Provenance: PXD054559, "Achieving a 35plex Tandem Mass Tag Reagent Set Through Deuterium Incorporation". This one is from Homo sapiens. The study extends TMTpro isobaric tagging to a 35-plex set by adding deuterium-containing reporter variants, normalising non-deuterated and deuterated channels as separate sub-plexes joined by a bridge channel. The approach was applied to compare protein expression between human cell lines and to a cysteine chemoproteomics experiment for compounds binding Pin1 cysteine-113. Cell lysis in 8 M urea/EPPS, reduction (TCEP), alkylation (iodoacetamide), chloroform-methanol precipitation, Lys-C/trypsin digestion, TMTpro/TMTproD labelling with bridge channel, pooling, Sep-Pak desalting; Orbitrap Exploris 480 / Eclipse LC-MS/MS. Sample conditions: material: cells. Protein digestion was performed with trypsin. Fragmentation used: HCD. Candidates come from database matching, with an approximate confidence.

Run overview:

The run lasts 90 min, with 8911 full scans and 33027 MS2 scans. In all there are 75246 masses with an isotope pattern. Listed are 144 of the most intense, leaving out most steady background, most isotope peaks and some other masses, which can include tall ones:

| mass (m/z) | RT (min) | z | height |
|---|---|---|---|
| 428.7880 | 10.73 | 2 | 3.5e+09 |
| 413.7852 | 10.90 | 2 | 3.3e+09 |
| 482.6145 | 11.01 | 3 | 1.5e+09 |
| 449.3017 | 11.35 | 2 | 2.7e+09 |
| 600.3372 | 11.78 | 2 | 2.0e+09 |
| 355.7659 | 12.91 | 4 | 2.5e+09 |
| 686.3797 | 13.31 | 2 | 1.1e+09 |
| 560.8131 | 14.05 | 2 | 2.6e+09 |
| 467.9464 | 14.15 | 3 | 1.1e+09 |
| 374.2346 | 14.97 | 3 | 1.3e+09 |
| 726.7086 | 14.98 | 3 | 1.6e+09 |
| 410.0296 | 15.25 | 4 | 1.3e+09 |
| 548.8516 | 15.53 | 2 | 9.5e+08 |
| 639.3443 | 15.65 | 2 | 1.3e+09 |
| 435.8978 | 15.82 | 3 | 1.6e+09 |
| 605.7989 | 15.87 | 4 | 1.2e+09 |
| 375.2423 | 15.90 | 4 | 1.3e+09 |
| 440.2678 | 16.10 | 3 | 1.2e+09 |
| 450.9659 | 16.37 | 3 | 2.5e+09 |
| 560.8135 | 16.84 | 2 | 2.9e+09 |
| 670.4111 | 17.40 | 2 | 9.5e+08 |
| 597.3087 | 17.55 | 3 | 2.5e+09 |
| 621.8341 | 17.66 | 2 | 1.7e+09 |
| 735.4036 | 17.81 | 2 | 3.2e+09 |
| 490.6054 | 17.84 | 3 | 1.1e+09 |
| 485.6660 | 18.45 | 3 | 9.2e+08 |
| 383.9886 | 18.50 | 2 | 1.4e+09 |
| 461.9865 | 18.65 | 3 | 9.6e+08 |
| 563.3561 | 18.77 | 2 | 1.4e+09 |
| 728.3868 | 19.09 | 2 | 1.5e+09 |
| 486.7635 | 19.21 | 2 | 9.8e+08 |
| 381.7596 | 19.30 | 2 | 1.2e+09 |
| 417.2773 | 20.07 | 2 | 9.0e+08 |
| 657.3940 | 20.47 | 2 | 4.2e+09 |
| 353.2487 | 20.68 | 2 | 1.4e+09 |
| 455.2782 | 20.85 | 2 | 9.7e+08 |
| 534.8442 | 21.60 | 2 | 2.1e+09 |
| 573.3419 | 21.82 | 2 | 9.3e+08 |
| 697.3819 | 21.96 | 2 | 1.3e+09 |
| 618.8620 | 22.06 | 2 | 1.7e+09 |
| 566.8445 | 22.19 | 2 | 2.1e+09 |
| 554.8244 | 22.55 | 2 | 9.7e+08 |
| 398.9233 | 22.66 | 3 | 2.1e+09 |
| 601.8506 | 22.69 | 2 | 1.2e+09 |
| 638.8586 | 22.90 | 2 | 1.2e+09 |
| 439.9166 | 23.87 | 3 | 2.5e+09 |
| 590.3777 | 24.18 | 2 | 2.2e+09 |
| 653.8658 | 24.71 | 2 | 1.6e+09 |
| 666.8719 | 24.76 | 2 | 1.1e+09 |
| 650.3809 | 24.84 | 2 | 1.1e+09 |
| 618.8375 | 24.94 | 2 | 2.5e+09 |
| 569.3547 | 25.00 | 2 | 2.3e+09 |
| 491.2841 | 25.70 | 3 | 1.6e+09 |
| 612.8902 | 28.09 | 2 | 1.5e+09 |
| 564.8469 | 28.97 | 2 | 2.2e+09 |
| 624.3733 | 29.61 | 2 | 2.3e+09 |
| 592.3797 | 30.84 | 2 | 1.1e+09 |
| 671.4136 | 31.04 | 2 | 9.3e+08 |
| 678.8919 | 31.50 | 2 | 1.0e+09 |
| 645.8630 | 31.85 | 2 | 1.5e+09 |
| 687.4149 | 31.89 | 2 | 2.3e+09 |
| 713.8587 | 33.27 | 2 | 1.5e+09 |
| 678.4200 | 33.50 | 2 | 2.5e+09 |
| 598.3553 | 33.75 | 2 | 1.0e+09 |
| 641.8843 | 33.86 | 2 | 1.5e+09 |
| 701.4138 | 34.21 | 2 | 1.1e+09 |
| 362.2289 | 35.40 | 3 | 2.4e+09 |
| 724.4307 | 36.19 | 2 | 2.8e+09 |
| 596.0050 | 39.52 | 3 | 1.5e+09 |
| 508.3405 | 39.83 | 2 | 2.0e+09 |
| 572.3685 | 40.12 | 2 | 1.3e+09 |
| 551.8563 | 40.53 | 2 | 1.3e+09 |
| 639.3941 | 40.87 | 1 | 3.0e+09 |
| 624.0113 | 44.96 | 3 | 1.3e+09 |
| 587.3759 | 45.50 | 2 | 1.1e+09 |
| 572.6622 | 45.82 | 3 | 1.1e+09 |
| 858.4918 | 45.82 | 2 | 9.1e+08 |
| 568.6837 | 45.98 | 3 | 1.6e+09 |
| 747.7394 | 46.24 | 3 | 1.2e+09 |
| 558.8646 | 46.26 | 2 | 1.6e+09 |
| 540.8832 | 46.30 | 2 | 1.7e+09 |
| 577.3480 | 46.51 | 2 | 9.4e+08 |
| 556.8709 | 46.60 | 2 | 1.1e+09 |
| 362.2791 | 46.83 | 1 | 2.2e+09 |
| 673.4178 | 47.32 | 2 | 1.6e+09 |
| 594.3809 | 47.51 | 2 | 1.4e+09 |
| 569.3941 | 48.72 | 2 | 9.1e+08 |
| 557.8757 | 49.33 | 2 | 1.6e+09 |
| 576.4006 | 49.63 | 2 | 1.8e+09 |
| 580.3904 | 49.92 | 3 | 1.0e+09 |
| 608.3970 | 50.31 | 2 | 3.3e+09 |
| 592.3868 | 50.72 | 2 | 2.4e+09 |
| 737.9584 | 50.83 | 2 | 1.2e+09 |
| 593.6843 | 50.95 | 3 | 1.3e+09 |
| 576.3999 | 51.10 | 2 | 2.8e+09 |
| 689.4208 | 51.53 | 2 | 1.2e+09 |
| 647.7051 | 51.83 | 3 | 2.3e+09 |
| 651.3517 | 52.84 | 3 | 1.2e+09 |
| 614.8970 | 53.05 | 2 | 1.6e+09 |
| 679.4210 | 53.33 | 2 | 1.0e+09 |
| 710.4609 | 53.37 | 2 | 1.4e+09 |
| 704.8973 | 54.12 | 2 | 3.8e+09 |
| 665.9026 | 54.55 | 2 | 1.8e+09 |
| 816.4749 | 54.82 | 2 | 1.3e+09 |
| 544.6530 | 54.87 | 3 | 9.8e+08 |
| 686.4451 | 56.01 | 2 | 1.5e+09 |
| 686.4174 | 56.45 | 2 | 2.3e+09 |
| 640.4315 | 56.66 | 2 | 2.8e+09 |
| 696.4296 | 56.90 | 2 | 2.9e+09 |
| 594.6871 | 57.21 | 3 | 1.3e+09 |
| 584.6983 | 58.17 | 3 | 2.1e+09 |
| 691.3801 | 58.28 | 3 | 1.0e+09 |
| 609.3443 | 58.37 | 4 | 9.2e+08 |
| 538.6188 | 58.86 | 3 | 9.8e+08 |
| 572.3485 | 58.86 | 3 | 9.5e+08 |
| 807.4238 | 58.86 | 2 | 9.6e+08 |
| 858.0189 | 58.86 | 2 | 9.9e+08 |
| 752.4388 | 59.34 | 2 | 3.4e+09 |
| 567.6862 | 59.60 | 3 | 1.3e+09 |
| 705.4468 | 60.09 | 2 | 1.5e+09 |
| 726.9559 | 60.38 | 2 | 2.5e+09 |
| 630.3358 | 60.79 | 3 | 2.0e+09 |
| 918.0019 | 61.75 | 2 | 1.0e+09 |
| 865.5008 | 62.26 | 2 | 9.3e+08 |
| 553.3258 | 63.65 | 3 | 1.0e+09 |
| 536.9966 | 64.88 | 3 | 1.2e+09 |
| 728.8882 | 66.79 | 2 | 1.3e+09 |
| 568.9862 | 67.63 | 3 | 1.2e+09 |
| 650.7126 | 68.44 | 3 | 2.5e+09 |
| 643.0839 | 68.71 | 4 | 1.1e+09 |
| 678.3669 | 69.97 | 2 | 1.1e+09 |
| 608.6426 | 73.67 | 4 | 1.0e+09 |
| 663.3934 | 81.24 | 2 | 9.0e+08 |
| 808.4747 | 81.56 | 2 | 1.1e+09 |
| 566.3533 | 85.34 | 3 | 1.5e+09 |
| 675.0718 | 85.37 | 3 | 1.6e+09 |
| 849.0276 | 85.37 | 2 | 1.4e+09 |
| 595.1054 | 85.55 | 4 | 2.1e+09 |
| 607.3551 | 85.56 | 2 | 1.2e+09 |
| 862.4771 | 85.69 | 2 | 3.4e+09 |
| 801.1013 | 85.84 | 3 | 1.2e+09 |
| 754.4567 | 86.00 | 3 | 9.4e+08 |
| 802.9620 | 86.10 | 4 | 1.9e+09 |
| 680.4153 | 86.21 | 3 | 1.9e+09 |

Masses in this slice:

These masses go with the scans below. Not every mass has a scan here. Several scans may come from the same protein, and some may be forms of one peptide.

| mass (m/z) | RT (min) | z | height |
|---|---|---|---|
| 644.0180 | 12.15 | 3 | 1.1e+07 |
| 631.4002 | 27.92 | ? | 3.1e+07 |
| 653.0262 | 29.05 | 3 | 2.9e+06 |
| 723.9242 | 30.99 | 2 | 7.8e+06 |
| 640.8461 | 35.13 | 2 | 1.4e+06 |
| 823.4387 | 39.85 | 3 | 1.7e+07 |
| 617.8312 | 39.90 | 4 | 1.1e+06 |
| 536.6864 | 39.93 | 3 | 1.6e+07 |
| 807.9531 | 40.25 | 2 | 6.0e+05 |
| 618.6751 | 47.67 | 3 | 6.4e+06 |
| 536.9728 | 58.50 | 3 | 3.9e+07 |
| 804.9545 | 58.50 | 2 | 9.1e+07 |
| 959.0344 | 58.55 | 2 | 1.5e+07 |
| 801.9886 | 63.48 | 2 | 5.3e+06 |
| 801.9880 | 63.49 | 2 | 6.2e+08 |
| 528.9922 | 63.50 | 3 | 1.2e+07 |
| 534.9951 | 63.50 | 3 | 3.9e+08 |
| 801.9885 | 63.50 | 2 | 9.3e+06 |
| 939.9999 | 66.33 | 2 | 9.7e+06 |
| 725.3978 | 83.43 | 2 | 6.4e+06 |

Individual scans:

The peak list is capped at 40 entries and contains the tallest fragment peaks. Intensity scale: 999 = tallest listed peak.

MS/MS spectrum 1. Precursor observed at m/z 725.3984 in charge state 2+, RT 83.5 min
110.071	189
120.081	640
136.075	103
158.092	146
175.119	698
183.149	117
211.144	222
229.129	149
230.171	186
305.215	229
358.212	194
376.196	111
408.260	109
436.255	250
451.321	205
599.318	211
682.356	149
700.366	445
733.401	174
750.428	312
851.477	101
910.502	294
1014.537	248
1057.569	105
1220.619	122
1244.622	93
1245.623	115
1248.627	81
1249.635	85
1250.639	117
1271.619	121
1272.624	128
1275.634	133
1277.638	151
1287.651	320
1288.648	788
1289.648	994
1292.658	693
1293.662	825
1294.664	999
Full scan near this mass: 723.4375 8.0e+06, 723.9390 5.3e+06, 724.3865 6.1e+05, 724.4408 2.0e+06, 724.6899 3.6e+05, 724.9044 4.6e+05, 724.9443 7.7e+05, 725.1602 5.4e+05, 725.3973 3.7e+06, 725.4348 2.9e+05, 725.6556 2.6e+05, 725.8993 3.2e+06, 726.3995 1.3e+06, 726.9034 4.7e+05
Interpreted peaks: y1 +R = 175.119 | y6 = 750.428 | y7 +T = 851.477 | y8 +Y = 1014.537 | b1 +[+304.2071]-M = 436.255 | b2 +Y = 599.318 | b3 +T = 700.366 | b5 +PL = 910.502 | b6 +F = 1057.569 | y1-NH3 = 158.092 | y2-NH3 = 229.129 | y3-NH3 = 376.196 | y6-NH3 = 733.401 | b3-H2O = 682.356 | a1 = 408.260 | int PLF = 358.212 | F immonium = 120.081 | Y immonium = 136.075 | whole tag = 305.215
Ranked matches:
- [+304.2071]-MYTPLFFAR (confidence 0.99)
Protein: F-box only protein 9 (FBXO9, Q9UK97)

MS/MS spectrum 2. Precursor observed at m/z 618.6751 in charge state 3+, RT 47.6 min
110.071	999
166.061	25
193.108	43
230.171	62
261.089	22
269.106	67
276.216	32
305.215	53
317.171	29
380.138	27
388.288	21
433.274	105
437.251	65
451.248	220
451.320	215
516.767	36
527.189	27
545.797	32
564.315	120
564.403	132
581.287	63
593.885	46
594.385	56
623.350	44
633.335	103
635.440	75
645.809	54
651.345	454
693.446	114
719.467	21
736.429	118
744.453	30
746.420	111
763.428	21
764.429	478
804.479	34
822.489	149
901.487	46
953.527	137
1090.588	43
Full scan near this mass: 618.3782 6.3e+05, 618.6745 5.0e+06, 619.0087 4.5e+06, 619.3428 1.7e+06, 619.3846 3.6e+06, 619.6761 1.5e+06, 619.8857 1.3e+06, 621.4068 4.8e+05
Interpreted peaks: y1 +K[+304.2071] = 451.320 | y2 +L = 564.403 | y3 +E = 693.446 | y4 +E = 822.489 | y5 +M = 953.527 | y6 +H = 1090.588 | y6^2 = 545.797 | b1 +[+304.2071]-Q = 433.274 | b2 +M = 564.315 | b3 +S = 651.345 | b4 +I = 764.429 | b5 +H = 901.487 | b5^2 = 451.248 | b6^2 +M = 516.767 | b7^2 +E = 581.287 | b8^2 +E = 645.809 | y4-H2O = 804.479 | b3-H2O = 633.335 | b4-H2O = 746.420 | a3 = 623.350 | a4 = 736.429 | int ME = 261.089 | int HM = 269.106 | int HMEE = 527.189 | H immonium = 110.071 | whole tag = 305.215
Ranked matches:
- [+304.2071]-QMSIHMEELK[+304.2071] (confidence 0.99)
Protein: Golgin subfamily B member 1 (GOLGB1, Q14789)

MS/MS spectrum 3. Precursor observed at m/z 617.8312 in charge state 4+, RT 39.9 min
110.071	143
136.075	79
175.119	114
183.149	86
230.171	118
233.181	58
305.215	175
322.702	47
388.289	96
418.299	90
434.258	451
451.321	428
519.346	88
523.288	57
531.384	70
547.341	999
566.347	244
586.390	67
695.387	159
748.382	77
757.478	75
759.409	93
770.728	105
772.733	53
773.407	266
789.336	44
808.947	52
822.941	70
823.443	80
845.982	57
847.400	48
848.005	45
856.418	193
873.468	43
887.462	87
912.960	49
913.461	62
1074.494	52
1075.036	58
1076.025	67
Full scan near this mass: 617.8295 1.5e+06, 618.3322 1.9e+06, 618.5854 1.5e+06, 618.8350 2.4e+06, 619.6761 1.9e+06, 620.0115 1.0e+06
Interpreted peaks: y1 +K[+304.2071] = 451.321 | y2 +D = 566.347 | y3 +E = 695.387 | y10^2 = 748.382 | y12^2 +SE = 856.418 | y13^2 +L = 912.960 | b1 +[+304.2071]-E = 434.258 | b2 +I = 547.341 | b4 +PL = 757.478 | b11^2 = 773.407 | b12^2 +V = 822.941 | b13^2 +E = 887.462 | a2 = 519.346 | precursor^3 = 823.443 | whole tag = 305.215 | y13^2+i = 913.461
Ranked matches:
- [+304.2071]-EIPLSETERGEVEEDK[+304.2071] (confidence 0.99)
Protein: Golgin subfamily B member 1 (GOLGB1, Q14789)

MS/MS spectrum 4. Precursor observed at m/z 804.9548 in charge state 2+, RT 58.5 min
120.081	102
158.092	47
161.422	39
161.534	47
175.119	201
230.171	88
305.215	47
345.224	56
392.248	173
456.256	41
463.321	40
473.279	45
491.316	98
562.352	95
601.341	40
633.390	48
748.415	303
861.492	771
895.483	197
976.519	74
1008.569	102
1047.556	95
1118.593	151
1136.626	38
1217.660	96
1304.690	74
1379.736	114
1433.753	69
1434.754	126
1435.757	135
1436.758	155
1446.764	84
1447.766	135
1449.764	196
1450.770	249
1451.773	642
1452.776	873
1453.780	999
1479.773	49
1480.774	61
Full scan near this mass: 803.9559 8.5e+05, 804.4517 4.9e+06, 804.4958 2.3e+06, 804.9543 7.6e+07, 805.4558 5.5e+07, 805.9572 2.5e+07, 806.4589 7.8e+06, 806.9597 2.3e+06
Interpreted peaks: y1 +R = 175.119 | y3 +GI = 345.224 | y4 +Q = 473.279 | y5 +Q = 601.341 | y7 +FI = 861.492 | y8 +D = 976.519 | y9 +A = 1047.556 | y10 +A = 1118.593 | y11 +V = 1217.660 | b1 +[+304.2071]-S = 392.248 | b2 +V = 491.316 | b3 +A = 562.352 | b4 +A = 633.390 | b5 +D = 748.415 | b6 +F = 895.483 | b7 +I = 1008.569 | b8 +Q = 1136.626 | y1-NH3 = 158.092 | y4-NH3 = 456.256 | b10-NH3 = 1304.690 | a2 = 463.321 | F immonium = 120.081 | whole tag = 305.215
Ranked matches:
- [+304.2071]-SVAADFIQQGIR (confidence 0.99)
Protein: Dehydrogenase/reductase SDR family member 6 (BDH2, Q9BUT1)

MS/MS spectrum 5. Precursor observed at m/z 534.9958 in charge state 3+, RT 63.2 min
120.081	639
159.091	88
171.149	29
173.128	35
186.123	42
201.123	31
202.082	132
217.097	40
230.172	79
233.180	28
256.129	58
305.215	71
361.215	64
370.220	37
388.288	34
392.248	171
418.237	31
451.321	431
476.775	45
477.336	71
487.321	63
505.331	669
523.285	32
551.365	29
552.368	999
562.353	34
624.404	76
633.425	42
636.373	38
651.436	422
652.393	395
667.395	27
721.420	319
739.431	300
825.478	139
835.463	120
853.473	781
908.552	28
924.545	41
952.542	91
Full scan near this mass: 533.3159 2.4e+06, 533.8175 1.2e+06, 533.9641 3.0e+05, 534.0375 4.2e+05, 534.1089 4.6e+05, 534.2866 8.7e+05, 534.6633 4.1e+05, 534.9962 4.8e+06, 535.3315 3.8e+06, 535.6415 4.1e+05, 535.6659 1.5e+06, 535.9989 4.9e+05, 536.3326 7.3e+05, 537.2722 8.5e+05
Interpreted peaks: y1 +K[+304.2071] = 451.321 | y2 +T = 552.368 | y3 +V = 651.436 | b1 +[+304.2071]-S = 392.248 | b2 +L = 505.331 | b3 +F = 652.393 | b4 +S = 739.431 | b5 +N = 853.473 | b6 +V = 952.542 | y3-H2O = 633.425 | b2-H2O = 487.321 | b4-H2O = 721.420 | b5-H2O = 835.463 | a2 = 477.336 | a3 = 624.404 | a5 = 825.478 | a6 = 924.545 | int VT-CO = 173.128 | int VT = 201.123 | int SN = 202.082 | F immonium = 120.081 | whole tag = 305.215
Ranked matches:
- [+304.2071]-SLFSNVVTK[+304.2071] (confidence 0.99)
Protein: Bifunctional purine biosynthesis protein ATIC (ATIC, P31939)

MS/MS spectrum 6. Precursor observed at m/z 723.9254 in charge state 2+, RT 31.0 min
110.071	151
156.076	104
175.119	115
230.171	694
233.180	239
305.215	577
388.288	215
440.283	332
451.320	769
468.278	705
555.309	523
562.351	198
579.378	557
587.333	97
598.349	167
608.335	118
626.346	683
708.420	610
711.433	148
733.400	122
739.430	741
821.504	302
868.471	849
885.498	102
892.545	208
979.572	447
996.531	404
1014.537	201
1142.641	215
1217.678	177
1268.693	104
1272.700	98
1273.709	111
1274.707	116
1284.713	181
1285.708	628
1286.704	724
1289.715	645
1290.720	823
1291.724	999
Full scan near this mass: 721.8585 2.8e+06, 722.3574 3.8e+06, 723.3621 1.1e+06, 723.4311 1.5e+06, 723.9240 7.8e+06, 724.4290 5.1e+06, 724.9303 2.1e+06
Interpreted peaks: y1 +K[+304.2071] = 451.320 | y2 +Q = 579.378 | y3 +E = 708.420 | y4 +L = 821.504 | y5 +A = 892.545 | y6 +S = 979.572 | b1 +[+304.2071]-Y = 468.278 | b2 +S = 555.309 | b3 +A = 626.346 | b4 +L = 739.430 | b5 +E = 868.471 | b6 +Q = 996.531 | y2-NH3 = 562.351 | b3-H2O = 608.335 | a1 = 440.283 | a3 = 598.349 | a4 = 711.433 | whole tag = 305.215
Ranked matches:
- [+304.2071]-YSALEQK[+304.2071] (confidence 0.99)
Protein: Golgin subfamily B member 1 (GOLGB1, Q14789)

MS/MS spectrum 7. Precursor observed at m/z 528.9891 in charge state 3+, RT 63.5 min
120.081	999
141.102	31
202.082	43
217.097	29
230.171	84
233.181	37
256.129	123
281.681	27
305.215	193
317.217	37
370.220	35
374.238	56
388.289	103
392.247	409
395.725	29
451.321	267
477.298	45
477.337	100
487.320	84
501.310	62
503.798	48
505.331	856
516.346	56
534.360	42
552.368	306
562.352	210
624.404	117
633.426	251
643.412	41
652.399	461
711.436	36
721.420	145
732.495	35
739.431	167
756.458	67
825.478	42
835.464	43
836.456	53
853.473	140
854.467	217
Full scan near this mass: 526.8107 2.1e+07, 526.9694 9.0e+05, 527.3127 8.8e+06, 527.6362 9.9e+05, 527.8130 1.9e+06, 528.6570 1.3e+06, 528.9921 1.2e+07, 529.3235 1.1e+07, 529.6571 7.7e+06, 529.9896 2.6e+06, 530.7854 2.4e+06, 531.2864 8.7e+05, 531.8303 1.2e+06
Compared with scan 5, this peptide measures about 18.02 Da lighter. The peaks in common include scan 5's b1, b2, b3, b4, b5 and y1. Shifted by that mass: scan 5's y2 to 534.360, y3 to 633.426.
Interpreted peaks: y1 +K[+304.2071] = 451.321 | y2 +T[-18.0106] = 534.360 | y3 +V = 633.426 | y3^2 = 317.217 | y4 +V = 732.495 | b1 +[+304.2071]-S = 392.247 | b2 +L = 505.331 | b3 +F = 652.399 | b4 +S = 739.431 | b5 +N = 853.473 | y2-H2O = 516.346 | b2-H2O = 487.320 | b4-H2O = 721.420 | b5-H2O = 835.464 | b5-NH3 = 836.456 | a2 = 477.337 | a3 = 624.404 | a4 = 711.436 | a5 = 825.478 | int SN = 202.082 | F immonium = 120.081 | whole tag = 305.215
Ranked matches:
- [+304.2071]-SLFSNVVT[-18.0106]K[+304.2071] (confidence 0.85)
Protein: Bifunctional purine biosynthesis protein ATIC (ATIC, P31939)

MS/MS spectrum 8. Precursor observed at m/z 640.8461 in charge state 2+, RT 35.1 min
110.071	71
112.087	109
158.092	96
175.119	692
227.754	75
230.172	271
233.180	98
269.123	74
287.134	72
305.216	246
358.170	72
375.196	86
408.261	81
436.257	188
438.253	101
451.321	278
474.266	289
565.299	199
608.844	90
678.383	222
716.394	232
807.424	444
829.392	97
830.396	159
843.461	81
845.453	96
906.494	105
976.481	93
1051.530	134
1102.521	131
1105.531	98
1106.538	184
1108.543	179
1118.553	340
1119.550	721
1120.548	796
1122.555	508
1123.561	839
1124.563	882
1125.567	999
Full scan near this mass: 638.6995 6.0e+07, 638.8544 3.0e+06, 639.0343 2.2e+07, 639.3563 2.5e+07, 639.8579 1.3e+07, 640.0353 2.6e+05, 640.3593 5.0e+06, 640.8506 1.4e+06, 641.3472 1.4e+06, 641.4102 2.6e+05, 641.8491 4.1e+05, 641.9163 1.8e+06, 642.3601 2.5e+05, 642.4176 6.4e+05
Interpreted peaks: y1 +R = 175.119 | y3 +AE = 375.196 | y4 +V = 474.266 | y6 +LE = 716.394 | b1 +[+304.2071]-M = 436.257 | b2 +E = 565.299 | b3 +L = 678.383 | b4 +E = 807.424 | b5 +V = 906.494 | y1-NH3 = 158.092 | y2-NH3 = 287.134 | y3-NH3 = 358.170 | a1 = 408.261 | R-NH3 immonium = 112.087 | whole tag = 305.216
Ranked matches:
- [+304.2071]-MELEVAER (confidence 0.99)
Protein: Golgin subfamily B member 1 (GOLGB1, Q14789)

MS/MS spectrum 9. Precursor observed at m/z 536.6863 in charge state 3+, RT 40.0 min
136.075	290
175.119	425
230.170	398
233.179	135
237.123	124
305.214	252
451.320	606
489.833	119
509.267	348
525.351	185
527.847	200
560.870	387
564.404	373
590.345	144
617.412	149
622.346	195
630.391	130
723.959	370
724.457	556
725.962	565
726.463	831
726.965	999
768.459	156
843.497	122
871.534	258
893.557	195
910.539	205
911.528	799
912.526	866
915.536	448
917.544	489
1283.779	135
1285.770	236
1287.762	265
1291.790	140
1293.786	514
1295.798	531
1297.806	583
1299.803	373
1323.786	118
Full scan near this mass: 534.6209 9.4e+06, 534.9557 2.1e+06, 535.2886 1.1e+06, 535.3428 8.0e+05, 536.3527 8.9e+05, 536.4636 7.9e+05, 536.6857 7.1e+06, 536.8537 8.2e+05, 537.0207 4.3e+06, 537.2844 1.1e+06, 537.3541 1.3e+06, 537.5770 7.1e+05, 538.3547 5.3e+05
Interpreted peaks: y1 +R = 175.119 | y6 = 630.391 | y8 +LQ = 871.534 | b3^2 +[+304.2071]-K[+304.2071]LQ = 489.833 | b4^2 +A = 525.351 | b5^2 +A = 560.870 | b6^2 +L = 617.412 | whole tag = 305.214
Ranked matches:
- [+304.2071]-K[+304.2071]LQAALISR (confidence 0.90)
Protein: Golgin subfamily B member 1 (GOLGB1, Q14789)

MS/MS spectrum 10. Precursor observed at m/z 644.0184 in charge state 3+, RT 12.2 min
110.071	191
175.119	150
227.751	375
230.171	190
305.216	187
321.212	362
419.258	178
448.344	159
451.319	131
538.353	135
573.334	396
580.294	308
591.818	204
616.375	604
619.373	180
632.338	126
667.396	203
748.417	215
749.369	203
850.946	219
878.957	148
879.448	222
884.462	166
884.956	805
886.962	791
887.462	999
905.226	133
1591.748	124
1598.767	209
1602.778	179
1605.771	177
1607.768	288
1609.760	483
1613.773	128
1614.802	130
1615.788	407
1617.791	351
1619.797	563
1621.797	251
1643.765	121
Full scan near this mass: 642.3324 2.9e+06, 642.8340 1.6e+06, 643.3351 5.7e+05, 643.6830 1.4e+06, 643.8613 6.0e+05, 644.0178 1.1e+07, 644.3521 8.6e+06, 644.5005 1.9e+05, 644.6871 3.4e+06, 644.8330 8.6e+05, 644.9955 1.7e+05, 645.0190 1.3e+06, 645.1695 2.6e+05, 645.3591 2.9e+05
Interpreted peaks: y1 +K[+304.2071] = 451.319 | y2 +S = 538.353 | y3 +E = 667.396 | y7^2 = 591.818 | b1 +[+304.2071]-N = 419.258 | b3 +TV = 619.373 | b4 +E = 748.417 | whole tag = 305.216
Ranked matches:
- [+304.2071]-NTVETEREESK[+304.2071] (confidence 0.90)
Protein: Golgin subfamily B member 1 (GOLGB1, Q14789)

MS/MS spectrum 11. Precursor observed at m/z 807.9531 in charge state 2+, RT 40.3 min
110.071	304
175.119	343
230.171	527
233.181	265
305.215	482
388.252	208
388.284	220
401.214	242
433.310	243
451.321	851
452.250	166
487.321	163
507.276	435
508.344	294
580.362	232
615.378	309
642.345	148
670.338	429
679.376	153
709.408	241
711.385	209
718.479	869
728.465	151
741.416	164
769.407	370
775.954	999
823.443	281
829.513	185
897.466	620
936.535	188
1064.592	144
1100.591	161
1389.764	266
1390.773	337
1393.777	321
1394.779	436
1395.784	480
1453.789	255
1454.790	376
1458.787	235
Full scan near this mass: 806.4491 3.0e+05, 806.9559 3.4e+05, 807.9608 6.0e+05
Interpreted peaks: y1 +K[+304.2071] = 451.321 | y2 +E = 580.362 | y3 +E = 709.408 | y4 +N = 823.443 | y5 +L = 936.535 | y6 +Q = 1064.592 | b1 +[+304.2071]-M[+15.9949] = 452.250 | b3 +VQ = 679.376 | y1-H2O = 433.310 | b2-CH4SO = 487.321 | b3-CH4SO = 615.378 | b4-CH4SO = 728.465 | b7-CH4SO = 1100.591 | precursor-CH4SO^2 = 775.954 | whole tag = 305.215
Ranked matches:
- [+304.2071]-M[+15.9949]VQLNEEK[+304.2071] (confidence 0.99)
Protein: Golgin subfamily B member 1 (GOLGB1, Q14789)

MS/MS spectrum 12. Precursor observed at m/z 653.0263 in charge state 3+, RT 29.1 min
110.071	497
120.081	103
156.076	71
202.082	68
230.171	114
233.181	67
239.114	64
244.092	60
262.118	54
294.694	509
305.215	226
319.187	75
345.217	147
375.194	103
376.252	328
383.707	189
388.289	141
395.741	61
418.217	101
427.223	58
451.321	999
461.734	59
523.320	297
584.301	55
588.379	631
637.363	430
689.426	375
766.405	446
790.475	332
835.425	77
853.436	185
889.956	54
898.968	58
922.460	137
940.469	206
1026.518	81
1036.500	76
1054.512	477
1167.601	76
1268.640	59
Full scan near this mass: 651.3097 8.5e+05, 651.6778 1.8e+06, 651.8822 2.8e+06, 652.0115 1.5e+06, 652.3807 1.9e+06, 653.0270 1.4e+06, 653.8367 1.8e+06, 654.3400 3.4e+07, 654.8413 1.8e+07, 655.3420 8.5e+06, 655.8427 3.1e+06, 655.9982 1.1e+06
Interpreted peaks: y1 +K[+304.2071] = 451.321 | y2 +H = 588.379 | y2^2 = 294.694 | y3 +T = 689.426 | y3^2 = 345.217 | y4 +T = 790.475 | y4^2 = 395.741 | b1 +[+304.2071]-A = 376.252 | b2 +F = 523.320 | b3 +N = 637.363 | b4 +E = 766.405 | b5 +S = 853.436 | b6 +S = 940.469 | b7 +N = 1054.512 | b8 +L = 1167.601 | b9 +T = 1268.640 | b5-H2O = 835.425 | b6-H2O = 922.460 | b7-H2O = 1036.500 | a7 = 1026.518 | int SN = 202.082 | int TH = 239.114 | int NE = 244.092 | int FN = 262.118 | H immonium = 110.071 | F immonium = 120.081 | whole tag = 305.215
Ranked matches:
- [+304.2071]-AFNESSNLTTHK[+304.2071] (confidence 0.99)
Protein: Zinc finger protein 431 (ZNF431, Q8TF32) (or a close relative)

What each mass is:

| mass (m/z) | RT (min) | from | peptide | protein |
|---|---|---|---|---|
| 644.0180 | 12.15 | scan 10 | [+304.2071]-NTVETEREESK[+304.2071] | GOLGB1 |
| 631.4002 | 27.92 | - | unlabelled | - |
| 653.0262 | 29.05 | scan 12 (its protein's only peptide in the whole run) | [+304.2071]-AFNESSNLTTHK[+304.2071] | ZNF431 (or a close relative) (rests on one peptide) |
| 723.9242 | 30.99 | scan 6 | [+304.2071]-YSALEQK[+304.2071] | GOLGB1 |
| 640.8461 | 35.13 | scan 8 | [+304.2071]-MELEVAER | GOLGB1 |
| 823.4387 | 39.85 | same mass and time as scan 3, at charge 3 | [+304.2071]-EIPLSETERGEVEEDK[+304.2071] | GOLGB1 |
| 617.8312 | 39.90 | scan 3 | [+304.2071]-EIPLSETERGEVEEDK[+304.2071] | GOLGB1 |
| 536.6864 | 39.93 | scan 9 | [+304.2071]-K[+304.2071]LQAALISR | GOLGB1 |
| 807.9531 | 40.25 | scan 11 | [+304.2071]-M[+15.9949]VQLNEEK[+304.2071] | GOLGB1 |
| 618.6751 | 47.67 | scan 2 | [+304.2071]-QMSIHMEELK[+304.2071] | GOLGB1 |
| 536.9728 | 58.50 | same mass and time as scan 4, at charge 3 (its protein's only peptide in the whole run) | [+304.2071]-SVAADFIQQGIR | BDH2 (rests on one peptide) |
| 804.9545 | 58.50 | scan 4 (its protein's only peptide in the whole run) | [+304.2071]-SVAADFIQQGIR | BDH2 (rests on one peptide) |
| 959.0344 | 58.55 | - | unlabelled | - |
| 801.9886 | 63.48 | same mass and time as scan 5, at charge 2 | [+304.2071]-SLFSNVVTK[+304.2071] | ATIC |
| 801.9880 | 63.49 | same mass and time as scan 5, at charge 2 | [+304.2071]-SLFSNVVTK[+304.2071] | ATIC |
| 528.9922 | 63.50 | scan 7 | [+304.2071]-SLFSNVVT[-18.0106]K[+304.2071] | ATIC |
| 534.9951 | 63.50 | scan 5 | [+304.2071]-SLFSNVVTK[+304.2071] | ATIC |
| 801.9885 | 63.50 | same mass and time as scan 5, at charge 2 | [+304.2071]-SLFSNVVTK[+304.2071] | ATIC |
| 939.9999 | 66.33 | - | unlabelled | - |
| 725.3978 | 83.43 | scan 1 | [+304.2071]-MYTPLFFAR | FBXO9 |

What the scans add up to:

- Scans 2, 3, 6, 8, 9, 10 and 11: 7 peptides of Golgin subfamily B member 1 (GOLGB1, Q14789). These scans cover residues 308-318, 324-331, 363-369, 914-921, 1026-1041, 1484-1492 and 2242-2251 of its 3259 residues.